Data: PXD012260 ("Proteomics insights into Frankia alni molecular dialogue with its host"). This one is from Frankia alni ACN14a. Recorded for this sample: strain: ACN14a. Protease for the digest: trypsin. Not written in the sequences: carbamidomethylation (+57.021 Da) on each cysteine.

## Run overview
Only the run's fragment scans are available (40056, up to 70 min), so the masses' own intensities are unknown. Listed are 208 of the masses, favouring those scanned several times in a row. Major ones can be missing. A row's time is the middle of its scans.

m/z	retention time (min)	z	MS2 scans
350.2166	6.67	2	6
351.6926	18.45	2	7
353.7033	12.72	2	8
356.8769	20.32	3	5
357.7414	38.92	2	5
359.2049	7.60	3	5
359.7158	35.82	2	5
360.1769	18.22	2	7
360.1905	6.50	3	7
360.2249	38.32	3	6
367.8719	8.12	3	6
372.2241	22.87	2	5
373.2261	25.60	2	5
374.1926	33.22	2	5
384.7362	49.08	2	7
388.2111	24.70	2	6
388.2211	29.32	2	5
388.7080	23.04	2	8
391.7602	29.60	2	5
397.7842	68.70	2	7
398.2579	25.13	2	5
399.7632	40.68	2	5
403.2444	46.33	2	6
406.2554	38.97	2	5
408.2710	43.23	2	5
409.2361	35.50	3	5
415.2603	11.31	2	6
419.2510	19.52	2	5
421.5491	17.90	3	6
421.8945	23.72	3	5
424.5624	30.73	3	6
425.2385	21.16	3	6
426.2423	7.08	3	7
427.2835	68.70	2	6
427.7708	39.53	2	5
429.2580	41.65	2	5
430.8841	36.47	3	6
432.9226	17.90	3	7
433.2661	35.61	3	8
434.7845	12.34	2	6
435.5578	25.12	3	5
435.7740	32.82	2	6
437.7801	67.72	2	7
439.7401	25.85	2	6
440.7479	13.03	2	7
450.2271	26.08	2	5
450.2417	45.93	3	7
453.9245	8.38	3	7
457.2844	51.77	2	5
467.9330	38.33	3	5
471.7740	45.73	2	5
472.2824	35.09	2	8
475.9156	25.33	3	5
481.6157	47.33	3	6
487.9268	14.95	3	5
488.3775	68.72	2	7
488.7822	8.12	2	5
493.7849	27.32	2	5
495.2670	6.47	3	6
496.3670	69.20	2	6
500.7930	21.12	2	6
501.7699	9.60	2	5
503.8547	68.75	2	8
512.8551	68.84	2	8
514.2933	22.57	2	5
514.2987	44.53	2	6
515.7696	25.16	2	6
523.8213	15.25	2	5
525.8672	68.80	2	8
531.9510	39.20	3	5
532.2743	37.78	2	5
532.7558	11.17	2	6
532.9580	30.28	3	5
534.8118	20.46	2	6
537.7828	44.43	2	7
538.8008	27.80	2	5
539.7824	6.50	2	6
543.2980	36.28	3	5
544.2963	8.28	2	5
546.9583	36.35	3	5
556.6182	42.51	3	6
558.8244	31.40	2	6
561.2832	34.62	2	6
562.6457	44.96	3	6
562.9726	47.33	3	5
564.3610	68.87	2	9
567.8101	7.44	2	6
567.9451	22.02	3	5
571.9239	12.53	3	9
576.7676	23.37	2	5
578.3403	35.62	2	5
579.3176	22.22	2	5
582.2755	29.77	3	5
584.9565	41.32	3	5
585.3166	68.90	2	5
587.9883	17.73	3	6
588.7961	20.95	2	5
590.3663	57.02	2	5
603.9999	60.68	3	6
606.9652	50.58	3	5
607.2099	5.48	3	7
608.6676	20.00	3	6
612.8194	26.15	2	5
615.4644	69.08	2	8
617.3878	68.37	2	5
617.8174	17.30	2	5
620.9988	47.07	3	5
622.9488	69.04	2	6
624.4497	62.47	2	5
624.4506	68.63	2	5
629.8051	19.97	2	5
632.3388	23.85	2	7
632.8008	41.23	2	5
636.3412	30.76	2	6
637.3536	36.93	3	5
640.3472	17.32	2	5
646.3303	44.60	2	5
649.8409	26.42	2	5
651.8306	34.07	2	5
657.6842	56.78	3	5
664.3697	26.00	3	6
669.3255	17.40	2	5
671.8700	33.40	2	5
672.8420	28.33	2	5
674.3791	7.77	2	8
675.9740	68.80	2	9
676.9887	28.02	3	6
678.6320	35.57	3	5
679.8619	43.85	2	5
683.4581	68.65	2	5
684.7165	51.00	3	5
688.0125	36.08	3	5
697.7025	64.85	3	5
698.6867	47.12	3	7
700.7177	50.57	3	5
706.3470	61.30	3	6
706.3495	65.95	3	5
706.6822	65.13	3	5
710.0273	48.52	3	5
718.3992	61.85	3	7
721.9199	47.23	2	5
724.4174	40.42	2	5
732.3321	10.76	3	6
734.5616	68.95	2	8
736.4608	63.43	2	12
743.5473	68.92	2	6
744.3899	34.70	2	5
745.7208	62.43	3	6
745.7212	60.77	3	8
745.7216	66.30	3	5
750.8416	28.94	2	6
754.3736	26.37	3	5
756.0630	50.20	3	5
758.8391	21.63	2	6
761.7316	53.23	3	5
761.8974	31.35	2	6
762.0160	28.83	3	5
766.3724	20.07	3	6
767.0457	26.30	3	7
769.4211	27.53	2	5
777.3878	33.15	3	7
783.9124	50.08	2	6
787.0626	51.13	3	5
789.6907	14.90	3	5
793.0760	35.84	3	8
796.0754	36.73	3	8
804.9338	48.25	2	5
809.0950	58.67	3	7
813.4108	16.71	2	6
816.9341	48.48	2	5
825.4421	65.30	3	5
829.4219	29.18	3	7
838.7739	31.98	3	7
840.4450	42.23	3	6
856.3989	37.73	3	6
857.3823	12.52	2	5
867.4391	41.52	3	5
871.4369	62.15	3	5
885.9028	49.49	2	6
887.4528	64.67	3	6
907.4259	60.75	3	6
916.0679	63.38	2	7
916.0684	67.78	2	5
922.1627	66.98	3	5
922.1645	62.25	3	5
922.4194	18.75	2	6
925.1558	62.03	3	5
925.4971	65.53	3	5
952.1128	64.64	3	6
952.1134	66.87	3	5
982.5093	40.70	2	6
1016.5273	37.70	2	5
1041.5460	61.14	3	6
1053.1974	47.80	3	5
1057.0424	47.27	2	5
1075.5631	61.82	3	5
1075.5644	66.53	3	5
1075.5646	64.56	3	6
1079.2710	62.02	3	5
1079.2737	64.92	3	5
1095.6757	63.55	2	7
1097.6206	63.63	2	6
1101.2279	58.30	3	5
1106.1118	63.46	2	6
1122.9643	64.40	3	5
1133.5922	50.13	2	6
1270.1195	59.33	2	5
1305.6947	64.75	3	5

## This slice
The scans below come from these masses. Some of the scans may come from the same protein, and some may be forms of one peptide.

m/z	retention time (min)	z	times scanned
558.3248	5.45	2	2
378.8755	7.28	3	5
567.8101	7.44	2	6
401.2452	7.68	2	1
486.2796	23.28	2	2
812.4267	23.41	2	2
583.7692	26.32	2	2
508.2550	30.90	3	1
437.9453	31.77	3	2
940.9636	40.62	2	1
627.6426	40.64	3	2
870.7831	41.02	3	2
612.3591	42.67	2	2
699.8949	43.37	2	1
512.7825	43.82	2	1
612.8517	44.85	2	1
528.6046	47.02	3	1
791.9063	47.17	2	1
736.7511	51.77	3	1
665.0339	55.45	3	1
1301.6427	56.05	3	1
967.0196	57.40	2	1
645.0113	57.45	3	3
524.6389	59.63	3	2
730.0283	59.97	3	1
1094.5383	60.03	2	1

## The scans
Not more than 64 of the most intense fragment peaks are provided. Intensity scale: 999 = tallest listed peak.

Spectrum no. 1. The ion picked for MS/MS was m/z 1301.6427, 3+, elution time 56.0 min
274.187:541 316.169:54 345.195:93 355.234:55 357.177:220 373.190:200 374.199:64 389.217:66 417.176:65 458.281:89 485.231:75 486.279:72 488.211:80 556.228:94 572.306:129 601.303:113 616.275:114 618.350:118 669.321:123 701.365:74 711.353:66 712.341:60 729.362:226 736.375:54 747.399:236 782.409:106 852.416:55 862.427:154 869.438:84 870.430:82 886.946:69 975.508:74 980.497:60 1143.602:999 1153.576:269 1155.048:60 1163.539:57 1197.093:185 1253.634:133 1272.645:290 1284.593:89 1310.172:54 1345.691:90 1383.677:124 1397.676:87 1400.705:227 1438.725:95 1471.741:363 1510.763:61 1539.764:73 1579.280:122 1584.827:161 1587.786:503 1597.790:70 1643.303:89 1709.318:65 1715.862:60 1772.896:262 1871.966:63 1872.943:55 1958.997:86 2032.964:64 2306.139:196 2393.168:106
Assigned peaks:
274.187: y2
389.217: y3
747.399: y6
862.427: y7
975.508: y8
1143.602: y10
572.306: y10²⁺
1272.645: y11
1400.705: y12
1471.741: y13
736.375: y13²⁺
1584.827: y14
1715.862: y15
1772.896: y16
886.946: y16²⁺
1871.966: y17
1958.997: y18
2306.139: y21
1153.576: y21²⁺
2393.168: y22
1197.093: y22²⁺
1253.634: y23²⁺
1310.172: y24²⁺
1345.691: y25²⁺
1438.725: y27²⁺
1587.786: y30²⁺
1709.318: y32²⁺
316.169: b3
373.190: b4
486.279: b5
601.303: b6
729.362: b7
1284.593: b13
1397.676: b14
1510.763: b15
1597.790: b16
1383.677: y12-NH3
1579.280: y30-NH3²⁺
1643.303: y31-NH3²⁺
711.353: b7-H2O
712.341: b7-NH3
345.195: a4
458.281: a5
701.365: a7
357.177: int. LDQ
Candidate: IMAGLDQPSNGEAILSPSYSVGMLAQEPALDETKDVR, probability 99%

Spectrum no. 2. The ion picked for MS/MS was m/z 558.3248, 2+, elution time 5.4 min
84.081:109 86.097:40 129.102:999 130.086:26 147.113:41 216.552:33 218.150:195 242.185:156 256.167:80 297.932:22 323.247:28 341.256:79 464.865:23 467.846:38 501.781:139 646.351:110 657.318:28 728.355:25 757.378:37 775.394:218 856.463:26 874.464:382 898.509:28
Assigned peaks:
147.113: y1
218.150: y2
646.351: y6
775.394: y7
874.464: y8
501.781: y9²⁺
242.185: b2
341.256: b3
898.509: b8
129.102: y1-H2O
130.086: y1-NH3
757.378: y7-H2O
856.463: y8-H2O
323.247: b3-H2O
84.081: K-NH3 immonium
86.097: L/I immonium
Candidate: LKVEGQKDAK, probability 99%

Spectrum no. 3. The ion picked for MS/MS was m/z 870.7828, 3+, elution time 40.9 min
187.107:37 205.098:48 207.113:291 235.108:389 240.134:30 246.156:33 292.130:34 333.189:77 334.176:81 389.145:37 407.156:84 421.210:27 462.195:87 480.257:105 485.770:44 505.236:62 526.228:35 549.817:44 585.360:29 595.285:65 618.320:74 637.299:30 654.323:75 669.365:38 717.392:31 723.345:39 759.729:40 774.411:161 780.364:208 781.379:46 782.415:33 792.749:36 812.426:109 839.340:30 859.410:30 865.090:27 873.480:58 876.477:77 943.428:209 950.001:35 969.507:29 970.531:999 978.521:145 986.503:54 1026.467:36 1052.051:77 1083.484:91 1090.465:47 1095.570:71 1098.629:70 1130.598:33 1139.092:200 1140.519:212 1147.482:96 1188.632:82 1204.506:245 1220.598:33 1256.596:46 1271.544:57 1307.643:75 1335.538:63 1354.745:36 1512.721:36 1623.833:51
Assigned peaks:
505.236: y5
618.320: y6
717.392: y7
774.411: y8
873.480: y9
970.531: y10
485.770: y10²⁺
1098.629: y11
549.817: y11²⁺
1354.745: y13
1623.833: y16
812.426: y16²⁺
876.477: y17²⁺
950.001: y18²⁺
978.521: y19²⁺
1052.051: y20²⁺
1095.570: y21²⁺
1139.092: y22²⁺
759.729: y22³⁺
1188.632: y23²⁺
792.749: y23³⁺
235.108: b2
334.176: b3
421.210: b4
1256.596: b12
1512.721: b14
669.365: y13-NH3²⁺
969.507: y19-H2O²⁺
637.299: b6-H2O
207.113: a2
187.107: int. VS
Candidate: AYVSSFGFKGPDQQKPVGVLSGGER, probability 99%
Probably mixed in: FGSDMGGM[+15.9949]YGQDFSAR, 2+, precursor 871.35. Ions: b2 205.098, y2 246.156, b3 292.130, y3 333.189, b4 407.156, y4 480.257, y5 595.285, y6 723.345, y7 780.364, y8 943.428, y9 1090.465, y10 1147.482, y11 1204.506, y12 1335.538

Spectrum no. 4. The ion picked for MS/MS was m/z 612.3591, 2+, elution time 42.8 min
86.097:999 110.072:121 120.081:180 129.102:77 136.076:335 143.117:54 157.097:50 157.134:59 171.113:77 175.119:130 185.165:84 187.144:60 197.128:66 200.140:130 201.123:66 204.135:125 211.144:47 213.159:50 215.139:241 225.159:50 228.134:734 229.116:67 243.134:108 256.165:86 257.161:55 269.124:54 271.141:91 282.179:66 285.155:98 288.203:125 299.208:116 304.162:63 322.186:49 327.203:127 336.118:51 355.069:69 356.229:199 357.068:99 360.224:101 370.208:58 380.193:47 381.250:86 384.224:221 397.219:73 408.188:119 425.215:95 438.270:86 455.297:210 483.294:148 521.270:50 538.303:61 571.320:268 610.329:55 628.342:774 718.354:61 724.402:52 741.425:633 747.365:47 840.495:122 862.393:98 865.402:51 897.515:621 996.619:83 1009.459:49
Assigned peaks:
204.135: y2
360.224: y4
571.320: y6
628.342: y7
741.425: y8
840.495: y9
897.515: y10
228.134: b3
327.203: b4
384.224: b5
483.294: b6
129.102: y1-H2O
724.402: y8-NH3
200.140: a3
299.208: a4
356.229: a5
455.297: a6
143.117: int. GI-CO
157.097: int. VG
171.113: int. GI
185.165: int. IV-CO
213.159: int. IV
256.165: int. VGV
269.124: int. GPN
271.141: int. NGV
425.215: int. PNGVG
86.097: L/I immonium
Candidate: GGIVGVIGPNGVGK, probability 99%

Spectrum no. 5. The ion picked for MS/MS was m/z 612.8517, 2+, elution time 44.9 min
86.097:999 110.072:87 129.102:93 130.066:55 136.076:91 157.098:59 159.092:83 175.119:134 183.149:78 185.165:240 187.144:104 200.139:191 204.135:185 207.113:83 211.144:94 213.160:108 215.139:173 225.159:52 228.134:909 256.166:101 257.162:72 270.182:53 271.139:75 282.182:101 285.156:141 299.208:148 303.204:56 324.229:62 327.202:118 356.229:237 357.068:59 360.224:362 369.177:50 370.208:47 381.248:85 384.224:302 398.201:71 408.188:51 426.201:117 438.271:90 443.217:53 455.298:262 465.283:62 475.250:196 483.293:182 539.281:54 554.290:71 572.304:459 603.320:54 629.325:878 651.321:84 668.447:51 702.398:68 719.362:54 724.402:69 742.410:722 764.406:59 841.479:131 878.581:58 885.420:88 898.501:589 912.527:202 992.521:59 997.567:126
Relative to scan 4, this peptide measures about 0.99 Da heavier. Shared peaks include that scan's b3, b4, b5, b6, y2 and y4. Moved by the same mass: scan 4's y6 to 572.304, y7 to 629.325, y8 to 742.410, y9 to 841.479, y10 to 898.501.
Assigned peaks:
204.135: y2
303.204: y3
360.224: y4
475.250: y5
572.304: y6
629.325: y7
742.410: y8
841.479: y9
898.501: y10
997.567: y11
228.134: b3
327.202: b4
384.224: b5
483.293: b6
129.102: y1-H2O
465.283: b6-H2O
200.139: a3
299.208: a4
356.229: a5
455.298: a6
157.098: int. VG
185.165: int. IV-CO
213.160: int. IV
256.166: int. VGV
270.182: int. GIV
369.177: int. PN[+0.9840]GV
426.201: int. PN[+0.9840]GVG
86.097: L/I immonium
Candidate: GGIVGVIGPN[+0.9840]GVGK, probability 99%

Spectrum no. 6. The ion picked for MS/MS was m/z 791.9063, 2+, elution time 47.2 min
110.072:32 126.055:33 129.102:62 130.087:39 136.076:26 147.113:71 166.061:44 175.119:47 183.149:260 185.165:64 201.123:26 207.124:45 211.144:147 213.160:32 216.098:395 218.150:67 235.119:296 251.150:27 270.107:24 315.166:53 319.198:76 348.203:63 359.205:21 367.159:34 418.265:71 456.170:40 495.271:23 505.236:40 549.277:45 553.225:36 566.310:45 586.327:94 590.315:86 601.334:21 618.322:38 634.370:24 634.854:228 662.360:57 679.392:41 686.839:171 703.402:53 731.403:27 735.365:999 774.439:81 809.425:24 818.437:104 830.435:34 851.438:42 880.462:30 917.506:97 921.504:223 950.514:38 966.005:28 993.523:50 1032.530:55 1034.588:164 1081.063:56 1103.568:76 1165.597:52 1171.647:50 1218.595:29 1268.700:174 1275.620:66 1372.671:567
Assigned peaks:
175.119: y1
505.236: y5
618.322: y6
731.403: y7
818.437: y8
917.506: y9
1032.530: y10
1103.568: y11
1218.595: y12
1275.620: y13
1372.671: y14
686.839: y14²⁺
735.365: y15²⁺
211.144: b2
183.149: a2
201.123: int. SL
270.107: int. PGD
315.166: int. LSGG
367.159: int. PPGD
456.170: int. PGDAD
553.225: int. PPGDAD
Candidate: LPPGDADVSLLSGGER, probability 99%

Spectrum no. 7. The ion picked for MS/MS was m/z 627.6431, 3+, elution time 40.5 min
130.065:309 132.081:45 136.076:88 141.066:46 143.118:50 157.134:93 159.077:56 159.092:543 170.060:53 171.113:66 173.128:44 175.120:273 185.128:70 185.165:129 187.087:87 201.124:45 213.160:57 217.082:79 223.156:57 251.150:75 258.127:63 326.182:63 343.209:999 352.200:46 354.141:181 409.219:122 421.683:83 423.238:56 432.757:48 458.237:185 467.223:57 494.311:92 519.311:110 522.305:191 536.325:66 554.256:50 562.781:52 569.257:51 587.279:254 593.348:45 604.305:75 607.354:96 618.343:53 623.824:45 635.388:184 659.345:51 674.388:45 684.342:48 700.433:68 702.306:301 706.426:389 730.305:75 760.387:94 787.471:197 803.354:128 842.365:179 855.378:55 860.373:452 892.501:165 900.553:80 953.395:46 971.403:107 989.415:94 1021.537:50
Assigned peaks:
175.120: y1
343.209: y3
458.237: y4
587.279: y5
702.306: y6
803.354: y7
860.373: y8
989.415: y9
171.113: b2
409.219: b4
522.305: b5
635.388: b6
706.426: b7
892.501: b8
1021.537: b9
326.182: y3-NH3
842.365: y8-H2O
421.683: y8-H2O²⁺
971.403: y9-H2O
143.118: a2
494.311: a5
141.066: int. GT-H2O
157.134: int. LA-CO
159.077: int. GT
185.128: int. LA
217.082: int. TD
223.156: int. HI-CO
251.150: int. HI
352.200: int. THI
423.238: int. ATHI
159.092: W immonium
Candidate: VATHILAWEGTDEDPAR, probability 99%

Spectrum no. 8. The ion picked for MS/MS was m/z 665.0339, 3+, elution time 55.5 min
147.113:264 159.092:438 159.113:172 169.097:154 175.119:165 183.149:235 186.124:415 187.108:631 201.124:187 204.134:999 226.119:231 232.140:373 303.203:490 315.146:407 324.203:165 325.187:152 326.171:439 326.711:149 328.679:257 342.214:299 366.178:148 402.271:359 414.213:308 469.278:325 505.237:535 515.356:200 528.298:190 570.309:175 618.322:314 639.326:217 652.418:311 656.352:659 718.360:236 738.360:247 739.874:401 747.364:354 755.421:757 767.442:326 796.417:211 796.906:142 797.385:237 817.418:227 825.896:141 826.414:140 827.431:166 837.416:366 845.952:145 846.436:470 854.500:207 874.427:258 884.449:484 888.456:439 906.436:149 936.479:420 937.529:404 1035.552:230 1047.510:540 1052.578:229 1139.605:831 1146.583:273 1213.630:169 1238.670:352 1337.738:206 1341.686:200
Assigned peaks:
147.113: y1
204.134: y2
303.203: y3
402.271: y4
515.356: y5
652.418: y6
326.711: y6²⁺
767.442: y7
469.278: y9²⁺
1052.578: y10
1139.605: y11
570.309: y11²⁺
1238.670: y12
1337.738: y13
342.214: b3
528.298: b4
656.352: b5
328.679: b5²⁺
755.421: b6
1341.686: b12
739.874: b13²⁺
796.417: b14²⁺
845.952: b15²⁺
186.124: y2-H2O
187.108: y2-NH3
1035.552: y10-NH3
226.119: b2-NH3
324.203: b3-H2O
325.187: b3-NH3
639.326: b5-NH3
315.146: int. WQ
366.178: int. LDH
414.213: int. VWQ
159.092: W immonium
Candidate: KNVWQVVSDGLDHIVVGK, probability 99%

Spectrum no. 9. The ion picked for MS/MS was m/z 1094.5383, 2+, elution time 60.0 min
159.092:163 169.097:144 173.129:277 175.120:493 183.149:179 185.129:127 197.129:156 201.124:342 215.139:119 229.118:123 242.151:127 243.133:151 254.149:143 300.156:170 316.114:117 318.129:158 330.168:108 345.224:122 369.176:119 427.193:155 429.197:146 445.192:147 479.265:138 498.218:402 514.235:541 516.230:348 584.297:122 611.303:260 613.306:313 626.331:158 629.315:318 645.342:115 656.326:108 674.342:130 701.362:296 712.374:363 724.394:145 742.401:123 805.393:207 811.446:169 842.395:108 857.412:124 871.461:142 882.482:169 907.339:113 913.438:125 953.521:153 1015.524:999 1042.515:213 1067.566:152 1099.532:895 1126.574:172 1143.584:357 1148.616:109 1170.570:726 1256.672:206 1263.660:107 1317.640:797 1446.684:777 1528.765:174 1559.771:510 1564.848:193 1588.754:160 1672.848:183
Assigned peaks:
175.120: y1
514.235: y4
613.306: y5
712.374: y6
811.446: y7
882.482: y8
1042.515: y9
1099.532: y10
1170.570: y11
1317.640: y12
1446.684: y13
1559.771: y14
1672.848: y15
201.124: b2
330.168: b3
445.192: b4
516.230: b5
629.315: b6
742.401: b7
498.218: b5-H2O
611.303: b6-H2O
724.394: b7-H2O
173.129: a2
185.129: int. AL
215.139: int. LE-CO
243.133: int. LE
300.156: int. DAL
316.114: int. EDA
429.197: int. LEDA
Candidate: SLEDALLEFAGCAVVVSHDR, probability 99%

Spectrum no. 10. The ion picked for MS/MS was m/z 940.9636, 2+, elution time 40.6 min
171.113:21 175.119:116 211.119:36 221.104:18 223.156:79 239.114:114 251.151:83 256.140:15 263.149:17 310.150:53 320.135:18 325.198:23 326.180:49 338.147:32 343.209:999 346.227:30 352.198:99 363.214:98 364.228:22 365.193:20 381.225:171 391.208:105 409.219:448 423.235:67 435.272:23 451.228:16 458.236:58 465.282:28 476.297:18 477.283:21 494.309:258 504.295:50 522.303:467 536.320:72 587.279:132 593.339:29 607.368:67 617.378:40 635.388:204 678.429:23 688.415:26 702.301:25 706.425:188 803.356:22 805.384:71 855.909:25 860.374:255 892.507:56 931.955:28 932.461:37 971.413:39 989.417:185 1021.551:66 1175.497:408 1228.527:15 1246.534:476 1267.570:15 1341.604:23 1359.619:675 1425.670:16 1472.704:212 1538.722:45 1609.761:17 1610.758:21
The same neutral mass as scan 7, at another charge and at about the same time. Shared peaks include scan 7's y1, y3, y4, y5, y6, y7, y8 and y9.
Assigned peaks:
175.119: y1
343.209: y3
458.236: y4
587.279: y5
702.301: y6
803.356: y7
860.374: y8
989.417: y9
1175.497: y10
1246.534: y11
1359.619: y12
1472.704: y13
1609.761: y14
805.384: y14²⁺
855.909: y15²⁺
171.113: b2
409.219: b4
522.303: b5
635.388: b6
706.425: b7
892.507: b8
1021.551: b9
1538.722: b14
325.198: y3-H2O
326.180: y3-NH3
971.413: y9-H2O
1228.527: y11-H2O
1341.604: y12-H2O
391.208: b4-H2O
504.295: b5-H2O
617.378: b6-H2O
688.415: b7-H2O
381.225: a4
494.309: a5
678.429: a7
931.955: precursor-H2O²⁺
211.119: int. TH-CO
221.104: int. TH-H2O
223.156: int. HI-CO
239.114: int. TH
251.151: int. HI
310.150: int. ATH
352.198: int. THI
423.235: int. ATHI
435.272: int. HILA
465.282: int. THIL
932.461: precursor-H2O²⁺+i
1610.758: y14+i
Candidate: VATHILAWEGTDEDPAR, probability 99%

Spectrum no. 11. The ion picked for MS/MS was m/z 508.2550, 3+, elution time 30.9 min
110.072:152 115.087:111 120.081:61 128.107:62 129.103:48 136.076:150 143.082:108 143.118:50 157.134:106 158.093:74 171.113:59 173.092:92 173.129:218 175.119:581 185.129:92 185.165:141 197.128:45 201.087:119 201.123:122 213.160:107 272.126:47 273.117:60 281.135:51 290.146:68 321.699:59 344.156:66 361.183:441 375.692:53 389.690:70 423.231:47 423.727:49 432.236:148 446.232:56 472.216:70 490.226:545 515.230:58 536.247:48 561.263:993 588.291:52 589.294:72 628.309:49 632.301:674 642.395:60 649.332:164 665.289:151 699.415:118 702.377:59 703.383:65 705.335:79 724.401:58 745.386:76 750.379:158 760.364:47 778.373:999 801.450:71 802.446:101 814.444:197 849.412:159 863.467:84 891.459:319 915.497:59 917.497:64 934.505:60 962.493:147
Assigned peaks:
175.119: y1
290.146: y2
361.183: y3
490.226: y4
561.263: y5
281.135: y5²⁺
632.301: y6
745.386: y7
705.335: y12²⁺
201.123: b2
649.332: b5
778.373: b6
389.690: b6²⁺
891.459: b7
446.232: b7²⁺
962.493: b8
158.093: y1-NH3
273.117: y2-NH3
344.156: y3-NH3
472.216: y4-H2O
760.364: b6-H2O
173.129: a2
750.379: a6
863.467: a7
934.505: a8
115.087: int. AA-CO
143.082: int. AA
157.134: int. LA-CO
173.092: int. AE-CO
185.129: int. LA
201.087: int. AE
272.126: int. AAE
536.247: int. SRYE
136.076: Y immonium
Candidate: LSRYEELAAEADR, probability 99%

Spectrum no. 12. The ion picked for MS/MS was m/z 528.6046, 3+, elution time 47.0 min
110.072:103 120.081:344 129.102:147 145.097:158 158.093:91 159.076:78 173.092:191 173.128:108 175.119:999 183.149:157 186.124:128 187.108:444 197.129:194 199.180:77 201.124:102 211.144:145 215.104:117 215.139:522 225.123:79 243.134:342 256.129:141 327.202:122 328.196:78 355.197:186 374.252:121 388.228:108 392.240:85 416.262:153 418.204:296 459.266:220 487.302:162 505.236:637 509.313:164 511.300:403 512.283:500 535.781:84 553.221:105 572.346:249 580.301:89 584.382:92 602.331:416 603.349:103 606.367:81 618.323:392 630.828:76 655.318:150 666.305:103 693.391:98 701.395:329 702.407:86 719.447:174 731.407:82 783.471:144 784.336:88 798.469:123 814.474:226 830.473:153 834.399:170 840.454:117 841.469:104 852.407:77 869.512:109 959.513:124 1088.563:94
Assigned peaks:
175.119: y1
418.204: y4
505.236: y5
618.323: y6
731.407: y7
211.144: b2
666.305: b7
852.407: b9
158.093: y1-NH3
834.399: b9-H2O
183.149: a2
Candidate: LPPGDADVSLLSGGER isolated at M+1, probability 90%

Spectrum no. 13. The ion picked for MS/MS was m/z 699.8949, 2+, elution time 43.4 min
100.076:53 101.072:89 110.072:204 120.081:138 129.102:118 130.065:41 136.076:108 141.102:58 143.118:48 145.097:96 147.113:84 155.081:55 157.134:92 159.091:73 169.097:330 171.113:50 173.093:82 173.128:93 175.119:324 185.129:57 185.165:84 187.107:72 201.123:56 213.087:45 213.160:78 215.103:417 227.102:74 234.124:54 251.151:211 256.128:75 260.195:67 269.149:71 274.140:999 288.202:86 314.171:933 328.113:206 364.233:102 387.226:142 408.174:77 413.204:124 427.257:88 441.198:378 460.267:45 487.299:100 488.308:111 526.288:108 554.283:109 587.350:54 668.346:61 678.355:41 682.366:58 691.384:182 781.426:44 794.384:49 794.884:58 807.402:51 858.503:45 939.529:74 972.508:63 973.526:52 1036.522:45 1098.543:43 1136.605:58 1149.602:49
Assigned peaks:
175.119: y1
460.267: y3
939.529: b8
691.384: precursor-NH3²⁺
101.072: Q immonium
159.091: W immonium
Candidate: RVLAQELEWVR, probability 60%

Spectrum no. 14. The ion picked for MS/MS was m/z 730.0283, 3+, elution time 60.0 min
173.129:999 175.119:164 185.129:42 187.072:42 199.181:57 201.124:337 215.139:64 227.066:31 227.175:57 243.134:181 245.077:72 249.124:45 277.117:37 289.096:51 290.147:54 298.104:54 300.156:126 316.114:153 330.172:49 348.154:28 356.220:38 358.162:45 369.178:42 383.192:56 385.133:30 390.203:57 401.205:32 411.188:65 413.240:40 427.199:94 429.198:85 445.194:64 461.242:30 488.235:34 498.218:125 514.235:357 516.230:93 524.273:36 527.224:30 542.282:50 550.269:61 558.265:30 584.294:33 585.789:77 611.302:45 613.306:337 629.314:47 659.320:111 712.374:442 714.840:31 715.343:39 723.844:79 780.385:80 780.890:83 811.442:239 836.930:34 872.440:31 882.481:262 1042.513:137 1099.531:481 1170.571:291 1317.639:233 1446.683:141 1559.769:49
The same neutral mass as scan 9, at another charge and at about the same time. The peaks in common include that scan's y7, y8, y9, y10, y11, y12, y13 and y14.
Assigned peaks:
175.119: y1
290.147: y2
514.235: y4
613.306: y5
712.374: y6
811.442: y7
882.481: y8
1042.513: y9
1099.531: y10
550.269: y10²⁺
1170.571: y11
585.789: y11²⁺
1317.639: y12
659.320: y12²⁺
1446.683: y13
723.844: y13²⁺
1559.769: y14
780.385: y14²⁺
836.930: y15²⁺
872.440: y16²⁺
201.124: b2
445.194: b4
516.230: b5
629.314: b6
714.840: y13-H2O²⁺
498.218: b5-H2O
611.302: b6-H2O
173.129: a2
488.235: a5
185.129: int. AL
187.072: int. DA
199.181: int. LL-CO
215.139: int. LE-CO
227.066: int. ED-H2O
227.175: int. LL
243.134: int. LE
245.077: int. ED
249.124: int. EF-CO
277.117: int. EF
289.096: int. AGC
298.104: int. EDA-H2O
300.156: int. DAL
316.114: int. EDA
348.154: int. EFA
356.220: int. LLE
358.162: int. LED
390.203: int. LEF
413.240: int. DALL
429.198: int. LEDA
461.242: int. LEFA
715.343: y13-H2O²⁺+i
780.890: y14²⁺+i
Candidate: SLEDALLEFAGCAVVVSHDR, probability 99%

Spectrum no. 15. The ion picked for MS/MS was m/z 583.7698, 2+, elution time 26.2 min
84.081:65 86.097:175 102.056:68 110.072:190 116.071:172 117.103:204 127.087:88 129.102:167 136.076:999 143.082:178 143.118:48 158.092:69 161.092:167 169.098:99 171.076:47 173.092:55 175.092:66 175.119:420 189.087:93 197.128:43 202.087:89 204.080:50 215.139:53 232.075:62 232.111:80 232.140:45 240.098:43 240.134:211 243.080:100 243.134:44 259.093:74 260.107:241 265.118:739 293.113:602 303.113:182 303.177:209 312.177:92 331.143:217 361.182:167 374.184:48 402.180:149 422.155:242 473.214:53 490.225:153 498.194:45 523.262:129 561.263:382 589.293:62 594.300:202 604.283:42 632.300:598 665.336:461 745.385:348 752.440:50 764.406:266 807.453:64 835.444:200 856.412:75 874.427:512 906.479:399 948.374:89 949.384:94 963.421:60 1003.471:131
Against scan 11, this peptide measures about 356.22 Da lighter. Recurring here: scan 11's y1, y3, y4, y5, y6 and y7. Shifted by that mass: that scan's b5 to 293.113 (b2 here), b6 to 422.155 (b3 here).
Assigned peaks:
175.119: y1
361.182: y3
490.225: y4
561.263: y5
632.300: y6
745.385: y7
874.427: y8
1003.471: y9
293.113: b2
422.155: b3
158.092: y1-NH3
856.412: y8-H2O
265.118: a2
143.082: int. AA
215.139: int. EL-CO
243.134: int. EL
259.093: int. EE
86.097: L/I immonium
102.056: E immonium
136.076: Y immonium
Candidate: YEELAAEADR, probability 99%

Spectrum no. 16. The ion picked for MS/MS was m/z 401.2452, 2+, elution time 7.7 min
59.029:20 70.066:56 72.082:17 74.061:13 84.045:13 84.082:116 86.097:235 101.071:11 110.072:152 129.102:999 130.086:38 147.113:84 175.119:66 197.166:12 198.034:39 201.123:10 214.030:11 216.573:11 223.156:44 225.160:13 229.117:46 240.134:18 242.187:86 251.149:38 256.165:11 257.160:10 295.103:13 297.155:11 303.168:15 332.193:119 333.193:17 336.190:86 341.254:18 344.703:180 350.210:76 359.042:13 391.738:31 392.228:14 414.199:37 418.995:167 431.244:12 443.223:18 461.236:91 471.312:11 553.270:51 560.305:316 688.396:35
Relative to scan 2, the neutral mass is about 314.16 Da lighter. The peaks in common include scan 2's b2, b3 and y1. Moved by the same mass, divided by the ion's charge: that scan's y6 to 332.193 (y3 here), y7 to 461.236 (y4 here), y8 to 560.305 (y5 here), y9²⁺ to 344.703 (y6²⁺ here).
Assigned peaks:
147.113: y1
332.193: y3
461.236: y4
560.305: y5
688.396: y6
344.703: y6²⁺
242.187: b2
341.254: b3
129.102: y1-H2O
130.086: y1-NH3
257.160: y2-H2O
443.223: y4-H2O
336.190: y6-NH3²⁺
225.160: b2-NH3
414.199: int. VEGQ
72.082: V immonium
84.045: E-H2O immonium
84.082: K-NH3 immonium
86.097: L/I immonium
101.071: Q immonium
Candidate: LKVEGQK, probability 99%

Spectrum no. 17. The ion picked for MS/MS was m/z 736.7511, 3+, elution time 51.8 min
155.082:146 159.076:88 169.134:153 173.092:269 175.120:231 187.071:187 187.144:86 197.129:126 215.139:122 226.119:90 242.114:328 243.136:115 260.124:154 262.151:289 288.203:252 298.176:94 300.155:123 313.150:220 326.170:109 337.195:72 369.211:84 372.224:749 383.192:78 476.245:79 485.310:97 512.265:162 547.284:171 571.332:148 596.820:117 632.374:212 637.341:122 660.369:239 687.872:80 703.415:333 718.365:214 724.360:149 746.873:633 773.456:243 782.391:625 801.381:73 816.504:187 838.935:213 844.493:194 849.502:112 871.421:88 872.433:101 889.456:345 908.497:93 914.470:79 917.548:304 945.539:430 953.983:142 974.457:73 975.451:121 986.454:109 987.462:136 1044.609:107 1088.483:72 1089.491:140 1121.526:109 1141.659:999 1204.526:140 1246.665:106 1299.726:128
Assigned peaks:
372.224: y4
485.310: y5
632.374: y6
703.415: y7
816.504: y8
917.548: y9
1246.665: y12
337.195: b3
637.341: b6
849.502: b8
596.820: b11²⁺
945.539: b9-NH3
687.872: b13-H2O²⁺
226.119: int. PGA
Candidate: KAHGDKVILDDVTLAFLPGAK, probability 99%
Probably mixed in: TASAPVTAILAVDSR, 2+, precursor 736.41. Ions: b2 173.092, y1 175.120, b3 260.124, y2 262.151, y4 476.245, y5 547.284, y6 660.369, y7 773.456, y8 844.493, y10 1044.609, y11 1141.659, y13 1299.726

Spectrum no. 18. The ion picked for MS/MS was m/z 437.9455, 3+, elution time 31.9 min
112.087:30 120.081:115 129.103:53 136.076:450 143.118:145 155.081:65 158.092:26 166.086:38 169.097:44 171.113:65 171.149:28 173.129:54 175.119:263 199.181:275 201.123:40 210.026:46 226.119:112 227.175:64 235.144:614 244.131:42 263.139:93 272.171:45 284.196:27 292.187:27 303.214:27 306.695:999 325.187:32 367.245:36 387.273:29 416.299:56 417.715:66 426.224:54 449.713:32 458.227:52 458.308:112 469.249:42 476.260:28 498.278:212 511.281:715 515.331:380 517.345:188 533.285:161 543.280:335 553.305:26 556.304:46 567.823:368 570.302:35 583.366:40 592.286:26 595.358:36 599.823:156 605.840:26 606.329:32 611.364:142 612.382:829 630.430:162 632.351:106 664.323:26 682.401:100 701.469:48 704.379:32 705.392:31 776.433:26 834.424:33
Assigned peaks:
175.119: y1
303.214: y2
416.299: y3
517.345: y4
630.430: y5
701.469: y6
498.278: b4
611.364: b5
682.401: b6
158.092: y1-NH3
583.366: a5
112.087: R-NH3 immonium
Candidate: NRLNLALTLKR, probability 90%
Probably mixed in: YVPGAVLR, 2+, precursor 437.76. Ions: b2 263.139, y3 387.273, y4 458.308, y5 515.331, y6 612.382

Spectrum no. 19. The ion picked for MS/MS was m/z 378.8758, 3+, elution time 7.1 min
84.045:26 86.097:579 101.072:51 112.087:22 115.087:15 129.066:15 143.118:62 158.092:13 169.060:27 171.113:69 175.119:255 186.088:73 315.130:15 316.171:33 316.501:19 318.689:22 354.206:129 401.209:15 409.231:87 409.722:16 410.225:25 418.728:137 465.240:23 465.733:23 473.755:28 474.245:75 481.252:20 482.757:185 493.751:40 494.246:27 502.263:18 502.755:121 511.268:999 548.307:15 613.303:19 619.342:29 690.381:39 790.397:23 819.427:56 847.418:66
Assigned peaks:
175.119: y1
409.231: y3
318.689: y5²⁺
354.206: y6²⁺
418.728: y7²⁺
482.757: y8²⁺
511.268: y9²⁺
171.113: b2
158.092: y1-NH3
548.307: y4-NH3
619.342: y5-NH3
690.381: y6-NH3
819.427: y7-NH3
409.722: y7-H2O²⁺
473.755: y8-H2O²⁺
474.245: y8-NH3²⁺
502.263: y9-H2O²⁺
502.755: y9-NH3²⁺
143.118: a2
186.088: int. GQ
315.130: int. GQE
84.045: E-H2O immonium
86.097: L/I immonium
101.072: Q immonium
112.087: R-NH3 immonium
Candidate: LGQEAARPHR, probability 99%

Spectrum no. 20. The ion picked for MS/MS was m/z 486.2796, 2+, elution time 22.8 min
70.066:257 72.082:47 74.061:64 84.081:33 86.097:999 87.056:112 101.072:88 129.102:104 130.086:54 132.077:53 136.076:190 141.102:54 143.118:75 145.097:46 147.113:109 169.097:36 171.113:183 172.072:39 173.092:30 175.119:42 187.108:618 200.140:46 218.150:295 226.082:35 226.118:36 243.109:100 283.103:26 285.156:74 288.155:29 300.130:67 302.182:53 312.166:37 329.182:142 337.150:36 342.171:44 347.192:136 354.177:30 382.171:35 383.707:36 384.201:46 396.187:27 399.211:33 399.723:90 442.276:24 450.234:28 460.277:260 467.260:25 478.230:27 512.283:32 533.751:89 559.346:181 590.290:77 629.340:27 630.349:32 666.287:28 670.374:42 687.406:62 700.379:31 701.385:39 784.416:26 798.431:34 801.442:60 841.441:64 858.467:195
Assigned peaks:
147.113: y1
218.150: y2
347.192: y3
460.277: y4
559.346: y5
687.406: y6
801.442: y7
858.467: y8
171.113: b2
285.156: b3
512.283: b5
129.102: y1-H2O
130.086: y1-NH3
200.140: y2-H2O
329.182: y3-H2O
670.374: y6-NH3
784.416: y7-NH3
841.441: y8-NH3
396.187: b4-NH3
143.118: a2
172.072: int. GN
243.109: int. NQ
300.130: int. GNQ
72.082: V immonium
84.081: K-NH3 immonium
86.097: L/I immonium
87.056: N immonium
101.072: Q immonium
Candidate: LGNQVIEAK, probability 99%

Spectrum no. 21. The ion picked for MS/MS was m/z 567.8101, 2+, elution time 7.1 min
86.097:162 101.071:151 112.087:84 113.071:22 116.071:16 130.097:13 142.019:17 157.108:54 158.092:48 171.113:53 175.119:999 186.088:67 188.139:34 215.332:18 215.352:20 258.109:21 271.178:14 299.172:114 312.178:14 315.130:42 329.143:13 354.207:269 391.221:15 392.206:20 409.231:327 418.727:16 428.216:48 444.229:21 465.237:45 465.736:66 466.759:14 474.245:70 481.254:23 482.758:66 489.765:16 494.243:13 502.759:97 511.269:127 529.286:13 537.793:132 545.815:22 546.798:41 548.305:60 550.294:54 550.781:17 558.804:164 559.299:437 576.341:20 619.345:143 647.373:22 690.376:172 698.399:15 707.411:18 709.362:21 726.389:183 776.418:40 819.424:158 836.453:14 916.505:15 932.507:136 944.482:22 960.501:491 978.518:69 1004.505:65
Same neutral mass as scan 19, at another charge and at about the same time. Recurring here: that scan's b2, y1, y3, y6²⁺, y7²⁺, y8²⁺ and y9²⁺.
Assigned peaks:
175.119: y1
312.178: y2
409.231: y3
707.411: y6
354.207: y6²⁺
836.453: y7
418.727: y7²⁺
482.758: y8²⁺
511.269: y9²⁺
171.113: b2
299.172: b3
428.216: b4
726.389: b7
960.501: b9
157.108: y1-H2O
158.092: y1-NH3
391.221: y3-H2O
392.206: y3-NH3
548.305: y4-NH3
619.345: y5-NH3
690.376: y6-NH3
819.424: y7-NH3
474.245: y8-NH3²⁺
1004.505: y9-NH3
502.759: y9-NH3²⁺
709.362: b7-NH3
271.178: a3
698.399: a7
932.507: a9
558.804: precursor-H2O²⁺
559.299: precursor-NH3²⁺
186.088: int. GQ
258.109: int. QE
315.130: int. GQE
329.143: int. QEA
86.097: L/I immonium
101.071: Q immonium
112.087: R-NH3 immonium
Candidate: LGQEAARPHR, probability 99%

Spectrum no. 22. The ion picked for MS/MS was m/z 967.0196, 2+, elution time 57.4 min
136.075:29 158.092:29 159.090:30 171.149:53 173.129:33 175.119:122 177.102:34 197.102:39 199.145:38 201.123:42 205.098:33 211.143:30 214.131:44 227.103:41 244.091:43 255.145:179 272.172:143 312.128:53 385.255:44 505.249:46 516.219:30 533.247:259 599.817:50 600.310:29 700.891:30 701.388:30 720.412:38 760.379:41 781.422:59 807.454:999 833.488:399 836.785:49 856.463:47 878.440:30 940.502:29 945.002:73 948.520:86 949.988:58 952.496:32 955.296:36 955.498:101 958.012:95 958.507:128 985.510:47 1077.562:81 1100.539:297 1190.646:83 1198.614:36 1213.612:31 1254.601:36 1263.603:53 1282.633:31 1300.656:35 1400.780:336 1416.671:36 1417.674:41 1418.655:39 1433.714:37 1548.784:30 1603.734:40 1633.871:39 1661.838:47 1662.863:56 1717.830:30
Assigned peaks:
175.119: y1
272.172: y2
385.255: y3
720.412: y6
833.488: y7
948.520: y8
1077.562: y9
1190.646: y10
1400.780: y12
700.891: y12²⁺
807.454: y14²⁺
205.098: b2
533.247: b5
856.463: b8
985.510: b9
1100.539: b10
1213.612: b11
1300.656: b12
1548.784: b14
1661.838: b15
158.092: y1-NH3
255.145: y2-NH3
516.219: b5-NH3
1282.633: b12-H2O
177.102: a2
505.249: a5
958.012: precursor-H2O²⁺
958.507: precursor-NH3²⁺
173.129: int. LS-CO
201.123: int. LS
211.143: int. PL
214.131: int. GR
701.388: y12²⁺+i
Candidate: GFDGRPLIEDLSFTLPR, probability 90%

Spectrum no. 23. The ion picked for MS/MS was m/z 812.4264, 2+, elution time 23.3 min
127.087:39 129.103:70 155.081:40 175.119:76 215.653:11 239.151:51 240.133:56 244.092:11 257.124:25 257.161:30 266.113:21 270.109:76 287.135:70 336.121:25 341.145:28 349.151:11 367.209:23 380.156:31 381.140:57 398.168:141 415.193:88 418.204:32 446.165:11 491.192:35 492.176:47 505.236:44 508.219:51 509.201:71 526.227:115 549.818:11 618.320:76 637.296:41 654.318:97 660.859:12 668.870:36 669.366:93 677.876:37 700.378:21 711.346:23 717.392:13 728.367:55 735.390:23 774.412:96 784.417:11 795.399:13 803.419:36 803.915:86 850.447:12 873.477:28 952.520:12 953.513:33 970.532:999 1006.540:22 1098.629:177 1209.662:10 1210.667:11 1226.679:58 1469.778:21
Compared with scan 3, the neutral mass is about 986.49 Da lighter. The peaks in common include scan 3's y5, y6, y7, y8, y9, y10, y11 and y11²⁺. Shifted by that mass: scan 3's b12 to 270.109 (b3 here), b14 to 526.227 (b5 here).
Assigned peaks:
175.119: y1
418.204: y4
505.236: y5
618.320: y6
717.392: y7
774.412: y8
873.477: y9
970.532: y10
1098.629: y11
549.818: y11²⁺
1226.679: y12
677.876: y13²⁺
1469.778: y14
735.390: y14²⁺
155.081: b2
270.109: b3
398.168: b4
526.227: b5
654.318: b6
850.447: b8
1006.540: b10
660.859: b14²⁺
287.135: y2-NH3
952.520: y10-H2O
953.513: y10-NH3
1209.662: y12-NH3
668.870: y13-H2O²⁺
669.366: y13-NH3²⁺
380.156: b4-H2O
381.140: b4-NH3
508.219: b5-H2O
509.201: b5-NH3
637.296: b6-NH3
127.087: a2
803.419: precursor-H2O²⁺
803.915: precursor-NH3²⁺
244.092: int. DQ
257.124: int. QQ
257.161: int. QK
341.145: int. PDQ
1210.667: y12-NH3+i
Candidate: GPDQQKPVGVLSGGER, probability 99%

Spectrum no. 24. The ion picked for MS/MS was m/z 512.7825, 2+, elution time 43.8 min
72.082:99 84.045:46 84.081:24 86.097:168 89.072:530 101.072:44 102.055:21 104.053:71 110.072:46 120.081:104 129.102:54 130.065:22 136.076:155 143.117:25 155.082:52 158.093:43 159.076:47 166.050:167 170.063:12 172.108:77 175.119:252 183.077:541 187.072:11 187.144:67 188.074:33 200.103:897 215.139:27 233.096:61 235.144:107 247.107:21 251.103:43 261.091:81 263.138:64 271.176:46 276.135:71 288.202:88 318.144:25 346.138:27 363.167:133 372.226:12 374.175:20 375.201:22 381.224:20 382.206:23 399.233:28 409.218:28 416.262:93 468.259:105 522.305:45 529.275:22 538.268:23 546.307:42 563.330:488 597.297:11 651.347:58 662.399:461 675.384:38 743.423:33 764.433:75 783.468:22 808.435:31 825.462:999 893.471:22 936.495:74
Assigned peaks:
175.119: y1
288.202: y2
416.262: y3
563.330: y4
662.399: y5
825.462: y6
200.103: b2
363.167: b3
158.093: y1-NH3
271.176: y2-NH3
399.233: y3-NH3
546.307: y4-NH3
808.435: y6-NH3
936.495: y7-NH3
183.077: b2-NH3
346.138: b3-NH3
172.108: a2
235.144: int. YV-CO
263.138: int. YV
276.135: int. FQ
375.201: int. VFQ
538.268: int. QYVF
72.082: V immonium
84.045: Q-NH3 immonium
86.097: L/I immonium
101.072: Q immonium
120.081: F immonium
136.076: Y immonium
Candidate: AQYVFQLR, probability 99%

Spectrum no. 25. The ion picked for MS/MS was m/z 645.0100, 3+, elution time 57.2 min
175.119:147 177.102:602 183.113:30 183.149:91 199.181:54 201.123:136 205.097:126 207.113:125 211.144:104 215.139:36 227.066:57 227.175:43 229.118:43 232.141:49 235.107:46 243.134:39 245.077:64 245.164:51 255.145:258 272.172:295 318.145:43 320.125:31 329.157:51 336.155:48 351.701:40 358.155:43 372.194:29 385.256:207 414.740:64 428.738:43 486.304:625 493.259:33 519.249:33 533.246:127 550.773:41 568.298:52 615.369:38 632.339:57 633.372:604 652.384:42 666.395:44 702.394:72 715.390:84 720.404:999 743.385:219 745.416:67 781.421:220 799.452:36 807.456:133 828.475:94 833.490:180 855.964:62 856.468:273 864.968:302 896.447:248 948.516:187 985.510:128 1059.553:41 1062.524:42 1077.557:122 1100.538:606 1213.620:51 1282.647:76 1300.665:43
Same neutral mass as scan 22, at another charge and at about the same time. The peaks in common include scan 22's y1, y2, y3, y6, y7, y8, y9 and y14²⁺.
Assigned peaks:
175.119: y1
272.172: y2
385.256: y3
486.304: y4
633.372: y5
720.404: y6
833.490: y7
948.516: y8
1077.557: y9
807.456: y14²⁺
864.968: y15²⁺
205.097: b2
320.125: b3
533.246: b5
743.385: b7
372.194: b7²⁺
856.468: b8
428.738: b8²⁺
985.510: b9
493.259: b9²⁺
1100.538: b10
550.773: b10²⁺
1213.620: b11
1300.665: b12
255.145: y2-NH3
702.394: y6-H2O
351.701: y6-H2O²⁺
1059.553: y9-H2O
855.964: y15-H2O²⁺
1282.647: b12-H2O
177.102: a2
715.390: a7
828.475: a8
183.113: int. LS-H2O
183.149: int. PL-CO
199.181: int. LI-CO
201.123: int. LS
207.113: int. SF-CO
211.144: int. PL
215.139: int. TL
227.066: int. ED-H2O
227.175: int. LI
229.118: int. DL
235.107: int. SF
243.134: int. IE
245.077: int. ED
318.145: int. SFT-H2O
329.157: int. DGR
336.155: int. SFT
568.298: int. PLIED
Candidate: GFDGRPLIEDLSFTLPR, probability 99%

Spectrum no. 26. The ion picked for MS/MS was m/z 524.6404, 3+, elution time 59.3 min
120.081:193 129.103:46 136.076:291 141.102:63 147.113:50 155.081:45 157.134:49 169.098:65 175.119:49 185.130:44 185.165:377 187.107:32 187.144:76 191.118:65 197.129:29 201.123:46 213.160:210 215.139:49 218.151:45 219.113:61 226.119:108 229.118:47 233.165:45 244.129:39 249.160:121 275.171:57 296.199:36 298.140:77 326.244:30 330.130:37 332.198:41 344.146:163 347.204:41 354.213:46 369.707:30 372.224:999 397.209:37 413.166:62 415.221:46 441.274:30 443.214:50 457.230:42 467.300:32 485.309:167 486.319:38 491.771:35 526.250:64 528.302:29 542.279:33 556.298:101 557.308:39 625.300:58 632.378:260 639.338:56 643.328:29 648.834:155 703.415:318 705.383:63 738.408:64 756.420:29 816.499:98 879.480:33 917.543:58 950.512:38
Relative to scan 17, this peptide measures about 636.33 Da lighter. Recurring here: that scan's y4, y5, y6, y7, y8 and y9.
Assigned peaks:
147.113: y1
218.151: y2
275.171: y3
372.224: y4
485.309: y5
632.378: y6
703.415: y7
816.499: y8
917.543: y9
213.160: b2
326.244: b3
441.274: b4
556.298: b5
756.420: b7
129.103: y1-H2O
201.123: y2-NH3
354.213: y4-H2O
738.408: b7-H2O
185.165: a2
528.302: a5
155.081: int. PG
157.134: int. LA-CO
185.130: int. LA
187.144: int. TL-CO
191.118: int. AF-CO
197.129: int. TL-H2O
215.139: int. TL
219.113: int. AF
226.119: int. PGA
229.118: int. LD
330.130: int. DDV
332.198: int. LAF
344.146: int. LDD
443.214: int. LDDV
457.230: int. ILDD
120.081: F immonium
Candidate: VILDDVTLAFLPGAK, probability 99%

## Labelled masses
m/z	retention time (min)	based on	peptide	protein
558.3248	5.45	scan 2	LKVEGQKDAK	ettA
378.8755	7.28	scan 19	LGQEAARPHR	ettA
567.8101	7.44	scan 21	LGQEAARPHR	ettA
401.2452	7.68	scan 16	LKVEGQK	ettA
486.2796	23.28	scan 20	LGNQVIEAK	ettA
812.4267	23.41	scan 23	GPDQQKPVGVLSGGER	ettA
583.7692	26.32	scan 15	YEELAAEADR	ettA
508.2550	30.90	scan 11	LSRYEELAAEADR	ettA
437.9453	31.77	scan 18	NRLNLALTLKR	ettA
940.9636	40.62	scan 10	VATHILAWEGTDEDPAR	ettA
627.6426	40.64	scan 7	VATHILAWEGTDEDPAR	ettA
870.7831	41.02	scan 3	AYVSSFGFKGPDQQKPVGVLSGGER	ettA
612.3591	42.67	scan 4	GGIVGVIGPNGVGK	ettA
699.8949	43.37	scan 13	RVLAQELEWVR (uncertain)	ettA, if the peptide is right
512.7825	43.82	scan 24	AQYVFQLR	ettA
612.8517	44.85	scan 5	GGIVGVIGPN[+0.9840]GVGK	ettA
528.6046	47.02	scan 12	LPPGDADVSLLSGGER isolated at M+1	ettA
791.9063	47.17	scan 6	LPPGDADVSLLSGGER	ettA
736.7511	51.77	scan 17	KAHGDKVILDDVTLAFLPGAK	ettA
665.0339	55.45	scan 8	KNVWQVVSDGLDHIVVGK	ettA
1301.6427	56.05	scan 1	IMAGLDQPSNGEAILSPSYSVGMLAQEPALDETKDVR	ettA
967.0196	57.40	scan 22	GFDGRPLIEDLSFTLPR	ettA
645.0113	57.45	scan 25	GFDGRPLIEDLSFTLPR	ettA
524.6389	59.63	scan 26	VILDDVTLAFLPGAK	ettA
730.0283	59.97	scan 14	SLEDALLEFAGCAVVVSHDR	ettA
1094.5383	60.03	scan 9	SLEDALLEFAGCAVVVSHDR	ettA

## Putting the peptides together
- Scans 1, 2, 3, 4, 5, 6, 7, 8, 9, 10, 11, 12, 14, 15, 16, 17, 18, 19, 20, 21, 22, 23, 24, 25 and 26: 19 peptides of Energy-dependent translational throttle protein EttA (ettA, Q0RPN7). These scans cover residues 2-9, 13-33, 50-86, 152-167, 254-263, 290-302, 319-327, 332-362, 402-419, 426-461, 482-501, 507-523 and 542-551 of its 560 residues. Scan 13 may belong here too.